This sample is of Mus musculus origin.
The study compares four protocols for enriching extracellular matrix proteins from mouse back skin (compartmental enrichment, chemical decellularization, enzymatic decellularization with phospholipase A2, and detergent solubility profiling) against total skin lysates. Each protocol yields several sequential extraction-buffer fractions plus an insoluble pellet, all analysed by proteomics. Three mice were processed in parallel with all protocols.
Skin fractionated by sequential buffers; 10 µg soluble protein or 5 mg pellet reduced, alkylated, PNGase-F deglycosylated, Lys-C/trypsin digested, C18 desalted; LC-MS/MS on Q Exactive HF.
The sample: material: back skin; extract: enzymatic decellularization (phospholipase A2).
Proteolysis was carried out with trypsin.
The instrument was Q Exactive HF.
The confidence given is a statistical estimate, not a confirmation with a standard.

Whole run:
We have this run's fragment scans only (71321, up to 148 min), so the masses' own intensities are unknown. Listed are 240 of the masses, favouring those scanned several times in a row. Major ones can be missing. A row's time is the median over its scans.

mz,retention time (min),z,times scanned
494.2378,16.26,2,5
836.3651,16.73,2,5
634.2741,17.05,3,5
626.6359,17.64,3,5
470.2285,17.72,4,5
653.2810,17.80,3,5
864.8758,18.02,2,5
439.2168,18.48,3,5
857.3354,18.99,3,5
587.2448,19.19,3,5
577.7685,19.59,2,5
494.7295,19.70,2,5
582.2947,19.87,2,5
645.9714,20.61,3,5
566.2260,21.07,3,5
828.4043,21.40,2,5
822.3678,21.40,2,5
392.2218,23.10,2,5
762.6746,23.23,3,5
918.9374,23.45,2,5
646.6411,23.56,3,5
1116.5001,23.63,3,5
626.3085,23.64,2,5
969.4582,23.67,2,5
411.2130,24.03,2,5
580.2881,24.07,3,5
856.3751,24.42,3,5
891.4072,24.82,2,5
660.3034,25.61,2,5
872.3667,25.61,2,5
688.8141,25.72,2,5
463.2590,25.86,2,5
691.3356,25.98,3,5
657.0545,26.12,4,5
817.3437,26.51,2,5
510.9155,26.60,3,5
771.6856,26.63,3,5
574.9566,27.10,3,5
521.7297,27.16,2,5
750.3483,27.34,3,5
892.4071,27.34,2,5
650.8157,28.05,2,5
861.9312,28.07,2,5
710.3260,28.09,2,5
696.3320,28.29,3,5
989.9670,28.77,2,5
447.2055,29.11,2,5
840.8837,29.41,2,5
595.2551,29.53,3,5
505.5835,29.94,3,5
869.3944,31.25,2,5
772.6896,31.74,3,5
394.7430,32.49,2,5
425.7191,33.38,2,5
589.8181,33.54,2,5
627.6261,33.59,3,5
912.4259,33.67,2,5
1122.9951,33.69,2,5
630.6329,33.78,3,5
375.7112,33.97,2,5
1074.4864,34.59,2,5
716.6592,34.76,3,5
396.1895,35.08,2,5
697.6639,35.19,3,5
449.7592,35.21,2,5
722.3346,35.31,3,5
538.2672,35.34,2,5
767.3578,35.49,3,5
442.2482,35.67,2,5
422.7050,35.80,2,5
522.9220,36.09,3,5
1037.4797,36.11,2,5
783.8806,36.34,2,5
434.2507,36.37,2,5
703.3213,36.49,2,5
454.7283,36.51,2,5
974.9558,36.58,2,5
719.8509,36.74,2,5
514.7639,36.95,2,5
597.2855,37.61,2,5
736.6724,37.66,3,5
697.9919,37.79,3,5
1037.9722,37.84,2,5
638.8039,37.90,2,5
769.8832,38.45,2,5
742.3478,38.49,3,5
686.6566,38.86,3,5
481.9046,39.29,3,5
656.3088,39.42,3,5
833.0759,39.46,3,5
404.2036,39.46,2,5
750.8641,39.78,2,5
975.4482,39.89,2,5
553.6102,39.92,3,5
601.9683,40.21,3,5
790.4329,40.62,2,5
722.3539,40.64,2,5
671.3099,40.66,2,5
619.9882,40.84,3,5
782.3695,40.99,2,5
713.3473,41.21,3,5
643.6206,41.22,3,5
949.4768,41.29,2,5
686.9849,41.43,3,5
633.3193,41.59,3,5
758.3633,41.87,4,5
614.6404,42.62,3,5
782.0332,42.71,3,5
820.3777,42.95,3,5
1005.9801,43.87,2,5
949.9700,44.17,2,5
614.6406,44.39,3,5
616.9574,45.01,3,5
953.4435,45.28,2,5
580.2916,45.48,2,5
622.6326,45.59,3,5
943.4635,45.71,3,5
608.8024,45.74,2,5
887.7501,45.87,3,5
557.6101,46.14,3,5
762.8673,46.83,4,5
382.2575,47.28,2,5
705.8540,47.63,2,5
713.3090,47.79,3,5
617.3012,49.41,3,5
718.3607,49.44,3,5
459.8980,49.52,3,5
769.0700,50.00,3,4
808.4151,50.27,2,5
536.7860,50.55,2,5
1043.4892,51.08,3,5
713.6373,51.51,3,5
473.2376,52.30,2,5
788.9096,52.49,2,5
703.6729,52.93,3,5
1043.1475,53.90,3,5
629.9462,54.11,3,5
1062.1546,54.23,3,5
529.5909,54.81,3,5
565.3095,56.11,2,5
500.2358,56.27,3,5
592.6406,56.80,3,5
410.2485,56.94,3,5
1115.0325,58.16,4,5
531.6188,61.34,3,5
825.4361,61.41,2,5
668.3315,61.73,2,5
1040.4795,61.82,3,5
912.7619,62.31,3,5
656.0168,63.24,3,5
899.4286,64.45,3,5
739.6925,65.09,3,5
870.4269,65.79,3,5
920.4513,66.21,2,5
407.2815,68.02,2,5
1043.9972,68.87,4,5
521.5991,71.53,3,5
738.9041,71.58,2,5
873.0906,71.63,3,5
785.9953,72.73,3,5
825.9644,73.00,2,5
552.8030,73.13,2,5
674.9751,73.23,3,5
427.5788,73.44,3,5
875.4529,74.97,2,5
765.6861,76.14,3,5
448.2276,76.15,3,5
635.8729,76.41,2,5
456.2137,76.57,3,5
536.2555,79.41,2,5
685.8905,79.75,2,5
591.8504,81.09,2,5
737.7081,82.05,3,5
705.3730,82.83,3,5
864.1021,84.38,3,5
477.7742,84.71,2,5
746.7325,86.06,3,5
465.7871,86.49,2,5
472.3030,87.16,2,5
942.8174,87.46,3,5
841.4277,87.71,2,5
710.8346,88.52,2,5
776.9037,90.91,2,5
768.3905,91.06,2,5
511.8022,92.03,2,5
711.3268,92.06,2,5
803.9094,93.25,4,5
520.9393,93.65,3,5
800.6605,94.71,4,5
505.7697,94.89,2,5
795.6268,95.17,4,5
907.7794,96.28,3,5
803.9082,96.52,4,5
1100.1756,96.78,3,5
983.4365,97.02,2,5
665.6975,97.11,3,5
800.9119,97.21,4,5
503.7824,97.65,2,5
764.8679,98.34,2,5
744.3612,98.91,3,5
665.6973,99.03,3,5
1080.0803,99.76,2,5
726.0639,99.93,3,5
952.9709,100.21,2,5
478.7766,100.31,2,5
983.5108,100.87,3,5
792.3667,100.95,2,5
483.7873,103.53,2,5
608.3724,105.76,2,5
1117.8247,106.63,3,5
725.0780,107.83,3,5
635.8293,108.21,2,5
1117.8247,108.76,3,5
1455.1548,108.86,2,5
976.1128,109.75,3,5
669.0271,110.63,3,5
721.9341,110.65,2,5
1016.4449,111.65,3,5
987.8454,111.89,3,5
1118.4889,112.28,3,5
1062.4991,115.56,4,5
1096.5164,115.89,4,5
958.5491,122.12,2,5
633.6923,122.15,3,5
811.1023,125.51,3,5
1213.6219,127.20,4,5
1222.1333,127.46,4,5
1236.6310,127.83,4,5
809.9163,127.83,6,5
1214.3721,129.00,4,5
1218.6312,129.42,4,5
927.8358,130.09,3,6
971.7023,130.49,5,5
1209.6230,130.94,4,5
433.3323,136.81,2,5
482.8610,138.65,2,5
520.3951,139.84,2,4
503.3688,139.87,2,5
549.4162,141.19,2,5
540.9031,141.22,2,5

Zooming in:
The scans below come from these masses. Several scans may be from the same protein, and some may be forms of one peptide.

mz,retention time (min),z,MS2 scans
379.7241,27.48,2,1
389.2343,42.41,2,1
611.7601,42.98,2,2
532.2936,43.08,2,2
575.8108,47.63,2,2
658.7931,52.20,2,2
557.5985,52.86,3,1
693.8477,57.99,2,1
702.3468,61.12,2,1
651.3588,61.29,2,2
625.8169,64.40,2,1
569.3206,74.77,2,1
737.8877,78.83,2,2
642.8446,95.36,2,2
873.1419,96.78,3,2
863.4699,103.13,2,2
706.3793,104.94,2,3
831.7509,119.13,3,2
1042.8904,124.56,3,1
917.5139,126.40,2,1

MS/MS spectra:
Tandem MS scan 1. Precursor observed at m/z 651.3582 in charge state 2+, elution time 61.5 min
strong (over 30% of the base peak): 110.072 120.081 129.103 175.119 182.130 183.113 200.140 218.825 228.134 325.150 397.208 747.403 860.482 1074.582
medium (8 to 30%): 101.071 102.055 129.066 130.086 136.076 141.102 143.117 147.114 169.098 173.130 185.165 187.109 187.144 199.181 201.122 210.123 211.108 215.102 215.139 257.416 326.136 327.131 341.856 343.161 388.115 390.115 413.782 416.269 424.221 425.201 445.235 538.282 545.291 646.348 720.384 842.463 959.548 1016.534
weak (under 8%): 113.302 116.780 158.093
Potential peptides: {"QVDVLTTEQLR": "secure, 99%"}
Annotated peaks: {"101.071": "a1", "102.055": "immonium E", "158.093": "y1-NH3", "175.119": "y1", "187.109": "VD-CO internal", "187.144": "LT-CO internal", "200.140": "a2", "210.123": "b2-H2O", "211.108": "b2-NH3", "215.102": "VD internal", "215.139": "LT internal", "228.134": "b2", "325.150": "b3-H2O", "326.136": "b3-NH3", "343.161": "b3", "416.269": "y3", "424.221": "b4-H2O", "425.201": "b4-NH3", "538.282": "b5-NH3", "646.348": "y5", "747.403": "y6", "842.463": "y7-H2O", "860.482": "y7", "959.548": "y8", "1074.582": "y9"}

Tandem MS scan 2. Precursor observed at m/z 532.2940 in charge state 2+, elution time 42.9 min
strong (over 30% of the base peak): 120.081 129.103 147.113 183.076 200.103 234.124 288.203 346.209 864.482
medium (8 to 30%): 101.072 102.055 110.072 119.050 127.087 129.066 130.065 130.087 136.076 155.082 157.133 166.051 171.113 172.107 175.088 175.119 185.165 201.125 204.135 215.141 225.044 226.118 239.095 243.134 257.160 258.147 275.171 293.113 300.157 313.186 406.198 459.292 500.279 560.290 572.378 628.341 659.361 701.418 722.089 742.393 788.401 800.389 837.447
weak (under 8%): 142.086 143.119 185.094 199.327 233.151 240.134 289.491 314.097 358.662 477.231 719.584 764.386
Potential peptides: {"AQYELIAQK": "uncertain, 50%", "AQYEIIAQK": "uncertain, 50%"}
Annotated peaks for the leading candidate: {"101.072": "immonium Q", "102.055": "immonium E", "129.103": "y1-H2O", "130.087": "y1-NH3", "136.076": "immonium Y", "147.113": "y1", "172.107": "a2", "183.076": "b2-NH3", "200.103": "b2", "257.160": "y2-H2O", "258.147": "y2-NH3", "275.171": "y2", "313.186": "IAQ internal", "346.209": "y3", "406.198": "YEL internal", "459.292": "y4", "572.378": "y5", "701.418": "y6", "864.482": "y7"}

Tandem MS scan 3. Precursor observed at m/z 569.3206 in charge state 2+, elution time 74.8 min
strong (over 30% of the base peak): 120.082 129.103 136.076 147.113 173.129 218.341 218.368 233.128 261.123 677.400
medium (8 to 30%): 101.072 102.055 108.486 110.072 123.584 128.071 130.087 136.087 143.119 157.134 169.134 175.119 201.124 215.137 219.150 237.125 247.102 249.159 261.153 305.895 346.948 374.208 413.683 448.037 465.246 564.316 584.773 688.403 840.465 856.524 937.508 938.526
Potential peptides: {"TVPYIVGFNK": "secure, 99%"}
Annotated peaks: {"120.082": "immonium F", "129.103": "y1-H2O", "130.087": "y1-NH3", "136.076": "immonium Y", "147.113": "y1", "173.129": "a2", "201.124": "b2", "233.128": "PY-CO internal", "261.123": "PY internal", "261.153": "y2", "374.208": "PYI internal", "465.246": "y4", "564.316": "y5", "677.400": "y6", "840.465": "y7", "937.508": "y8"}

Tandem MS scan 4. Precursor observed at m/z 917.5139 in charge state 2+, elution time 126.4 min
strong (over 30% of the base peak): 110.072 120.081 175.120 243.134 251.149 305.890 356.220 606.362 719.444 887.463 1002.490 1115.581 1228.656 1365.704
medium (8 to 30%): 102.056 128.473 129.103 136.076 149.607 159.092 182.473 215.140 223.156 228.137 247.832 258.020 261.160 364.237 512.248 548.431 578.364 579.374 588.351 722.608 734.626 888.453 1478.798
Potential peptides: {"ELLLHLIDYLVSSYR": "secure, 99%"}
Annotated peaks: {"102.056": "a1", "110.072": "immonium H", "136.076": "immonium Y", "175.120": "y1", "215.140": "a2", "223.156": "LH-CO internal", "243.134": "b2", "251.149": "LH internal", "356.220": "b3", "364.237": "LLH internal", "512.248": "y4", "578.364": "a5", "588.351": "b5-H2O", "606.362": "b5", "719.444": "b6", "887.463": "y7", "1002.490": "y8", "1115.581": "y9", "1228.656": "y10", "1365.704": "y11", "1478.798": "y12"}

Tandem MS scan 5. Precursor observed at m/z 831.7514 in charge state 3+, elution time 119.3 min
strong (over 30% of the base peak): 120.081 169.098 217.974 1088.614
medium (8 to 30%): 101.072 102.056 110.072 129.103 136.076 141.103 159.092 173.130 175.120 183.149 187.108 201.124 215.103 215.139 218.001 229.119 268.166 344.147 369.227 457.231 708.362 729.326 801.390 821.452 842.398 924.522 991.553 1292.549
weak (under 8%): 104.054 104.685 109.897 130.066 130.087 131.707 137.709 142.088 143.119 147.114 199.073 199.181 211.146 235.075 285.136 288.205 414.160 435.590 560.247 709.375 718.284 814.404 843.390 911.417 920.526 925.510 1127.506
Potential peptides: {"FHSELN[Deamidated]ISESM[Oxidation]IPAVIEQYLR": "probable, 95%"}
Annotated peaks: {"101.072": "immonium Q", "102.056": "immonium E", "104.054": "immonium M", "110.072": "immonium H", "120.081": "immonium F", "136.076": "immonium Y", "141.103": "PA-CO internal", "169.098": "PA internal", "173.130": "IS-CO internal", "175.120": "y1", "183.149": "IP-CO internal", "201.124": "IS internal", "211.146": "IP internal", "229.119": "LN[Deamidated] internal", "235.075": "SM[Oxidation] internal", "268.166": "PAV internal", "285.136": "b2", "288.205": "y2", "708.362": "y5", "709.375": "y12-H2O++", "729.326": "b6", "821.452": "y6", "842.398": "b7", "911.417": "b8-H2O", "920.526": "y7", "991.553": "y8", "1088.614": "y9", "1127.506": "b10-H2O", "1292.549": "b11"}

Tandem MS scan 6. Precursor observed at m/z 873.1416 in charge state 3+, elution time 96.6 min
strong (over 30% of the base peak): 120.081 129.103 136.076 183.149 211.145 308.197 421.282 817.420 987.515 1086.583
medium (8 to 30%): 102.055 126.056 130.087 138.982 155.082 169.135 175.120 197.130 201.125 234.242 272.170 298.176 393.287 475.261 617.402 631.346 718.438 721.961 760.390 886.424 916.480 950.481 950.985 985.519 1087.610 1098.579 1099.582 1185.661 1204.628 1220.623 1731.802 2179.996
Potential peptides: {"LPPLPVTPGM[Oxidation]EGAGVVVAVGEGVGDRK": "probable, 95%"}
Annotated peaks: {"102.055": "immonium E", "129.103": "y1-H2O", "130.087": "y1-NH3", "155.082": "PG internal", "169.135": "PV-CO internal", "183.149": "a2", "197.130": "PV internal", "211.145": "b2", "298.176": "PVT internal", "308.197": "b3", "393.287": "a4", "421.282": "b4", "475.261": "y4", "617.402": "b6", "631.346": "y6", "718.438": "b7", "760.390": "y7", "817.420": "y8", "916.480": "y9", "950.481": "y20++", "950.985": "y20++ isotope", "987.515": "y10", "1086.583": "y11", "1185.661": "y12"}

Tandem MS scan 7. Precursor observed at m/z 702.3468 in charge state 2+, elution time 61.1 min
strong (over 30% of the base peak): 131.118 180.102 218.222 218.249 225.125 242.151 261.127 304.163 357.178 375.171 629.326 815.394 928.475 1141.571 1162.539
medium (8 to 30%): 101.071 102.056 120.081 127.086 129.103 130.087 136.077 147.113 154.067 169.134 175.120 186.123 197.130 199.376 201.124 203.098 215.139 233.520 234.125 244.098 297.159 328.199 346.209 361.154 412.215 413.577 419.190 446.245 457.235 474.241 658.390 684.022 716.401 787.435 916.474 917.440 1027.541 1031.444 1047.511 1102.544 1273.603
Potential peptides: {"LQDMEEALQQAK": "secure, 99%"}
Annotated peaks: {"101.071": "immonium Q", "102.056": "immonium E", "129.103": "y1-H2O", "130.087": "y1-NH3", "147.113": "y1", "201.124": "y2-NH3", "225.125": "b2-NH3", "242.151": "b2", "328.199": "y3-H2O", "346.209": "y3", "357.178": "b3", "658.390": "y6", "787.435": "y7", "916.474": "y8", "1047.511": "y9", "1162.539": "y10"}
Another precursor seems to contribute: IM[Oxidation]NVIGEPIDER [z=2] - y1 175.120, b2 261.127, y2 304.163, b3 375.171, y3 419.190, b4 474.241, y5 629.326, y7 815.394, y8 928.475, y9 1027.541

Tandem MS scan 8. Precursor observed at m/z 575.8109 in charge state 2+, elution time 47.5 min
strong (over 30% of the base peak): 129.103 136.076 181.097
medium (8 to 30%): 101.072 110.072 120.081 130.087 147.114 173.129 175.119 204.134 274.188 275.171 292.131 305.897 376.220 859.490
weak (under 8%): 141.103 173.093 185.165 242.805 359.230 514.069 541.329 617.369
Potential peptides: {"YQELQITAGK": "secure, 99%"}
Annotated peaks: {"101.072": "immonium Q", "129.103": "y1-H2O", "130.087": "y1-NH3", "136.076": "immonium Y", "147.114": "y1", "173.093": "TA internal", "204.134": "y2", "275.171": "y3", "292.131": "b2", "376.220": "y4", "617.369": "y6", "859.490": "y8"}

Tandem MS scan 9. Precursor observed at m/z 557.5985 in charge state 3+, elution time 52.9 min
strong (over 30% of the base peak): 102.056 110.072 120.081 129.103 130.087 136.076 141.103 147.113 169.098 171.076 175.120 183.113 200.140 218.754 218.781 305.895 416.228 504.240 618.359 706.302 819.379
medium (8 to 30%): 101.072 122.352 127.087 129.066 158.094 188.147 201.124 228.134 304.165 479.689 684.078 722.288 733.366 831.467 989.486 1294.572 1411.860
Potential peptides: {"QVEGMHGLISDAEER": "secure, 99%"}
Annotated peaks: {"101.072": "a1", "102.056": "immonium E", "110.072": "immonium H", "158.094": "y1-NH3", "175.120": "y1", "200.140": "a2", "228.134": "b2", "304.165": "y2", "504.240": "y4", "706.302": "y6", "722.288": "b7-NH3", "819.379": "y7", "989.486": "y9"}

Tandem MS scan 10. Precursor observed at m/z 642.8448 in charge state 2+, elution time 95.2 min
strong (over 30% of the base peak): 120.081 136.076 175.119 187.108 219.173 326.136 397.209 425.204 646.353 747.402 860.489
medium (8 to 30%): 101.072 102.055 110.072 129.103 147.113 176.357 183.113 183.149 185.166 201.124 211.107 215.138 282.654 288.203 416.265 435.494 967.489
Relative to scan 1, this peptide measures about 17.03 Da lighter. The peaks in common include scan 1's y1, y3, y5, y6 and y7. Moved by the same mass: scan 1's b2 to 211.107, b3 to 326.136.
Potential peptides: {"[Gln->pyro-Glu]-QVDVLTTEQLR": "secure, 99%"}
Annotated peaks: {"101.072": "immonium Q", "102.055": "immonium E", "175.119": "y1", "183.113": "a2", "211.107": "b2", "215.138": "LT internal", "288.203": "y2", "326.136": "b3", "397.209": "a4", "416.265": "y3", "425.204": "b4", "646.353": "y5", "747.402": "y6", "860.489": "y7"}

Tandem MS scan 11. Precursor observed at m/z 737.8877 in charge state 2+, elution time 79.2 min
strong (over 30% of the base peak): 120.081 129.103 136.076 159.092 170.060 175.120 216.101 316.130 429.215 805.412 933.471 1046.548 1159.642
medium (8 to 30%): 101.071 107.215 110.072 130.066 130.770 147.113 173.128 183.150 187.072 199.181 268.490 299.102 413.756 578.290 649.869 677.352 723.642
Potential peptides: {"WELLQQVNTSTR": "secure, 99%"}
Annotated peaks: {"101.071": "immonium Q", "159.092": "immonium W", "175.120": "y1", "316.130": "b2", "429.215": "b3", "578.290": "y5", "677.352": "y6", "805.412": "y7", "933.471": "y8", "1046.548": "y9", "1159.642": "y10"}

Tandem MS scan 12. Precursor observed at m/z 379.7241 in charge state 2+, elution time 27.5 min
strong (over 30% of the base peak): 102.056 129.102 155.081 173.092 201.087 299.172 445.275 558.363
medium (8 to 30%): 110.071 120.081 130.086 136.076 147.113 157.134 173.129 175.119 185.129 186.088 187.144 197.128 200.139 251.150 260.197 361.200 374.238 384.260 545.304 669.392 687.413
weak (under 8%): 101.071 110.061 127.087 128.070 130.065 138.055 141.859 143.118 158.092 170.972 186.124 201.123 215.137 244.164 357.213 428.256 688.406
Potential peptides: {"AEIANIK": "secure, 99%"}
Annotated peaks: {"102.056": "immonium E", "129.102": "y1-H2O", "130.086": "y1-NH3", "147.113": "y1", "157.134": "IA-CO internal", "158.092": "AN-CO internal", "173.092": "a2", "185.129": "IA internal", "186.088": "AN internal", "201.087": "b2", "260.197": "y2", "299.172": "IAN internal", "357.213": "y3-NH3", "374.238": "y3", "428.256": "y4-NH3", "445.275": "y4", "558.363": "y5", "669.392": "y6-H2O", "687.413": "y6"}

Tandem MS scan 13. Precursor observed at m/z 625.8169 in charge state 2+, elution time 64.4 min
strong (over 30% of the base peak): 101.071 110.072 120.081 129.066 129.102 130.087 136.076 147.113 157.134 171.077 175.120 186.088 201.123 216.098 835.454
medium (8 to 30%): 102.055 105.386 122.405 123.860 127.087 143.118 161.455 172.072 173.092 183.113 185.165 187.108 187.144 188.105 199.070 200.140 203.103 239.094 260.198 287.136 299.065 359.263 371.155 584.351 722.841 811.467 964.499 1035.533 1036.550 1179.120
Potential peptides: {"TNAEN[Deamidated]DFVVLK": "probable, 90%"}
Annotated peaks: {"102.055": "immonium E", "120.081": "immonium F", "129.102": "y1-H2O", "130.087": "y1-NH3", "147.113": "y1", "188.105": "a2", "199.070": "b2-NH3", "216.098": "b2", "260.198": "y2", "287.136": "b3", "359.263": "y3", "835.454": "y7", "964.499": "y8", "1035.533": "y9"}

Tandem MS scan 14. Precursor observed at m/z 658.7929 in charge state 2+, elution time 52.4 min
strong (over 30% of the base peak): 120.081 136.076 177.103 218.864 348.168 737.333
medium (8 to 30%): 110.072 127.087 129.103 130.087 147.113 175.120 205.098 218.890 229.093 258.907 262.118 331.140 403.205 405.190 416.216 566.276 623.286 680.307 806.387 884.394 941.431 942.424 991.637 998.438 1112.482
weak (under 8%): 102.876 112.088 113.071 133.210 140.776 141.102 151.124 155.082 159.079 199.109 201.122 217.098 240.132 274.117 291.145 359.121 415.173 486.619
Potential peptides: {"GFGGGGFGGGYGGGGR": "secure, 99%"}
Annotated peaks: {"112.088": "immonium R-NH3", "120.081": "immonium F", "136.076": "immonium Y", "175.120": "y1", "177.103": "a2", "205.098": "b2", "229.093": "GGGG internal", "262.118": "b3", "403.205": "y5", "415.173": "b6-H2O", "566.276": "y6", "623.286": "y7", "680.307": "y8", "737.333": "y9", "884.394": "y10", "941.431": "y11", "998.438": "y12", "1112.482": "y14"}

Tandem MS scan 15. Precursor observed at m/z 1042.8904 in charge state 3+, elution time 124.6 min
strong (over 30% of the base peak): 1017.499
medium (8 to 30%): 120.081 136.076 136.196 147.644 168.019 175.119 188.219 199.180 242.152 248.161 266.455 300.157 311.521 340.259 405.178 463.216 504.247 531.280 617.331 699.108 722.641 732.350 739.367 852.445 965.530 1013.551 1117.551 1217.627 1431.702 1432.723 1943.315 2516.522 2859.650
Potential peptides: {"LGEYYLLLLPGSYVIN[Deamidated]VTVPGHDSYLTK selected as M+1": "probable, 90%"}
Annotated peaks: {"136.076": "immonium Y", "248.161": "y2", "300.157": "b3", "340.259": "LLL internal", "405.178": "PGSY internal", "463.216": "b4", "504.247": "PGSYV internal", "617.331": "PGSYVI internal", "739.367": "b6", "852.445": "b7", "965.530": "b8", "1017.499": "y9", "1217.627": "y11", "1431.702": "y13"}

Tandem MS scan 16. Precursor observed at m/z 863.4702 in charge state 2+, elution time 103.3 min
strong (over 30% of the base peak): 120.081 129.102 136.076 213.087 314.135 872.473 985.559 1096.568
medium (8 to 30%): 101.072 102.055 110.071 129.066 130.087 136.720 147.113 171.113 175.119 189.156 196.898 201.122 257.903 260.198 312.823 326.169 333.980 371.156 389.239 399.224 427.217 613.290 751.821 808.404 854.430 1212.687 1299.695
Potential peptides: {"TPDLSVQLPSADLELK": "secure, 99%"}
Annotated peaks: {"101.072": "immonium Q", "102.055": "immonium E", "129.102": "y1-H2O", "130.087": "y1-NH3", "147.113": "y1", "171.113": "a2", "201.122": "LS internal", "213.087": "PD internal", "260.198": "y2", "314.135": "b3", "326.169": "PDL internal", "371.156": "PSAD internal", "389.239": "y3", "399.224": "a4", "427.217": "b4", "872.473": "y8", "985.559": "y9", "1212.687": "y11"}

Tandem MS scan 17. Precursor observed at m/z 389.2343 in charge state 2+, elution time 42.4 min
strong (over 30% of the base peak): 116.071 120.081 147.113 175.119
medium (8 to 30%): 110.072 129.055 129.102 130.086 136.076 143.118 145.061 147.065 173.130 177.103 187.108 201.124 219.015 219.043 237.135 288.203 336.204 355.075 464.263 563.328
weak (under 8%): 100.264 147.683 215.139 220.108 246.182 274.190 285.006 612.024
Potential peptides: {"VHVQVVP": "secure, 99%"}
Annotated peaks: {"110.072": "immonium H", "116.071": "y1", "215.139": "y2", "237.135": "b2", "336.204": "b3", "464.263": "b4", "563.328": "b5"}

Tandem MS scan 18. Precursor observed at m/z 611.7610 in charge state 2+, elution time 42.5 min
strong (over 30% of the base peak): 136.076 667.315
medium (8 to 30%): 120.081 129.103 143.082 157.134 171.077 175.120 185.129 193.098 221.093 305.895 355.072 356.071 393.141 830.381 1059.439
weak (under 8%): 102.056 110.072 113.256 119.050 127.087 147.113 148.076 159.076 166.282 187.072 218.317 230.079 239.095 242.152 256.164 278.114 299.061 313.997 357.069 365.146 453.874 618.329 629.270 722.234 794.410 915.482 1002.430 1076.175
Potential peptides: {"YGGDYGGGFSSR": "secure, 99%"}
Annotated peaks: {"120.081": "immonium F", "136.076": "immonium Y", "175.120": "y1", "193.098": "a2", "221.093": "b2", "230.079": "GGD internal", "278.114": "b3", "365.146": "a4", "393.141": "b4", "667.315": "y7", "830.381": "y8", "1002.430": "y10"}

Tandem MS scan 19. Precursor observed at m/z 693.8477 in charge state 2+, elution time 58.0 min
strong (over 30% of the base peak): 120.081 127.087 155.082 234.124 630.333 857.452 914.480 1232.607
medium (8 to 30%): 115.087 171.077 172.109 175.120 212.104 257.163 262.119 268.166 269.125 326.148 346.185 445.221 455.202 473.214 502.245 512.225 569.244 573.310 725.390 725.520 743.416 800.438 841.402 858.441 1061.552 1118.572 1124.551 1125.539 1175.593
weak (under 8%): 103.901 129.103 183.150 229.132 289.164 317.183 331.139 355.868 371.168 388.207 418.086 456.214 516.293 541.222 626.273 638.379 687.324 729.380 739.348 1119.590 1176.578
Potential peptides: {"GPGGGFGGGIGGGIGGGR": "secure, 99%"}
Annotated peaks: {"120.081": "immonium F", "127.087": "a2", "155.082": "b2", "175.120": "y1", "212.104": "b3", "262.119": "GGF internal", "269.125": "b4", "289.164": "y3", "326.148": "b5", "346.185": "y4", "445.221": "a6", "455.202": "b6-H2O", "473.214": "b6", "512.225": "b7-H2O", "516.293": "y6", "569.244": "b8-H2O", "573.310": "y7", "626.273": "b9-H2O", "630.333": "y8", "739.348": "b10-H2O", "743.416": "y9", "800.438": "y10", "857.452": "y11", "914.480": "y12", "1061.552": "y13", "1118.572": "y14", "1175.593": "y15", "1232.607": "y16"}

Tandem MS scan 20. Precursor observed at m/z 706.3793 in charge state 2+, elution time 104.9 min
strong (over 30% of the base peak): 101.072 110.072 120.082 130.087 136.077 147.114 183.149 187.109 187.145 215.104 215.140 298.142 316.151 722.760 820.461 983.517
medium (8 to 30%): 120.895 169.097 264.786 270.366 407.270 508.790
Potential peptides: {"VDTLYGEINFLK": "secure, 99%"}
Annotated peaks: {"120.082": "immonium F", "130.087": "y1-NH3", "136.077": "immonium Y", "147.114": "y1", "187.109": "a2", "187.145": "TL-CO internal", "215.104": "b2", "215.140": "TL internal", "298.142": "b3-H2O", "316.151": "b3", "407.270": "y3", "820.461": "y7", "983.517": "y8"}

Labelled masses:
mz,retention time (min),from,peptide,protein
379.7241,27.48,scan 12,AEIANIK,Krt77 (or a close relative)
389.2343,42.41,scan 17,VHVQVVP,Suox
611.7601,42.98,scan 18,YGGDYGGGFSSR,Krt77 (or a close relative)
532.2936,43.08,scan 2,AQYELIAQK (I or L uncertain),Krt77 (or a close relative)
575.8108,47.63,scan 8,YQELQITAGK,Krt77 (or a close relative)
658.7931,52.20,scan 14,GFGGGGFGGGYGGGGR,Krt77 (or a close relative)
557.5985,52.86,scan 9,QVEGMHGLISDAEER,Krt77 (or a close relative)
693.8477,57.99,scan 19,GPGGGFGGGIGGGIGGGR,Krt77 (or a close relative)
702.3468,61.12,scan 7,LQDMEEALQQAK,Krt77 (or a close relative)
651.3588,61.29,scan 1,QVDVLTTEQLR,Krt77 (or a close relative)
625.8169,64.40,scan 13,TNAEN[Deamidated]DFVVLK,Krt77 (or a close relative)
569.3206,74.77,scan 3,TVPYIVGFNK,Ces1c
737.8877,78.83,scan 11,WELLQQVNTSTR,Krt77 (or a close relative)
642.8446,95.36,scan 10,[Gln->pyro-Glu]-QVDVLTTEQLR,Krt77 (or a close relative)
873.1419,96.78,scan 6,LPPLPVTPGM[Oxidation]EGAGVVVAVGEGVGDRK,Vat1
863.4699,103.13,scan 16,TPDLSVQLPSADLELK,Ahnak2
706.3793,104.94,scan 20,VDTLYGEINFLK,Krt77 (or a close relative)
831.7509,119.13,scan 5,FHSELN[Deamidated]ISESM[Oxidation]IPAVIEQYLR,Ces1c
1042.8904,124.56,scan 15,LGEYYLLLLPGSYVIN[Deamidated]VTVPGHDSYLTK selected as M+1,Cpm
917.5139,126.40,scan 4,ELLLHLIDYLVSSYR,Cpm

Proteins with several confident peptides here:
- Scans 1, 2, 7, 8, 9, 10, 11, 12, 13, 14, 18, 19 and 20: 12 peptides of Keratin, type II cytoskeletal 1b (Krt77, Q6IFZ6). These scans cover residues 43-54, 82-115, 199-210, 228-238, 265-275, 292-303, 343-351, 364-373, 397-403, 405-419 and 431-442 of its 572 residues. 1 of the peptides could also come from a close relative.
- Scans 3 and 5: 2 peptides of Carboxylesterase 1C (Ces1c, P23953). These scans cover residues 331-340 and 372-392 of its 554 residues.
- Scans 4 and 15: 2 peptides of Carboxypeptidase M (Cpm, Q80V42). These scans cover residues 91-105 and 348-375 of its 443 residues.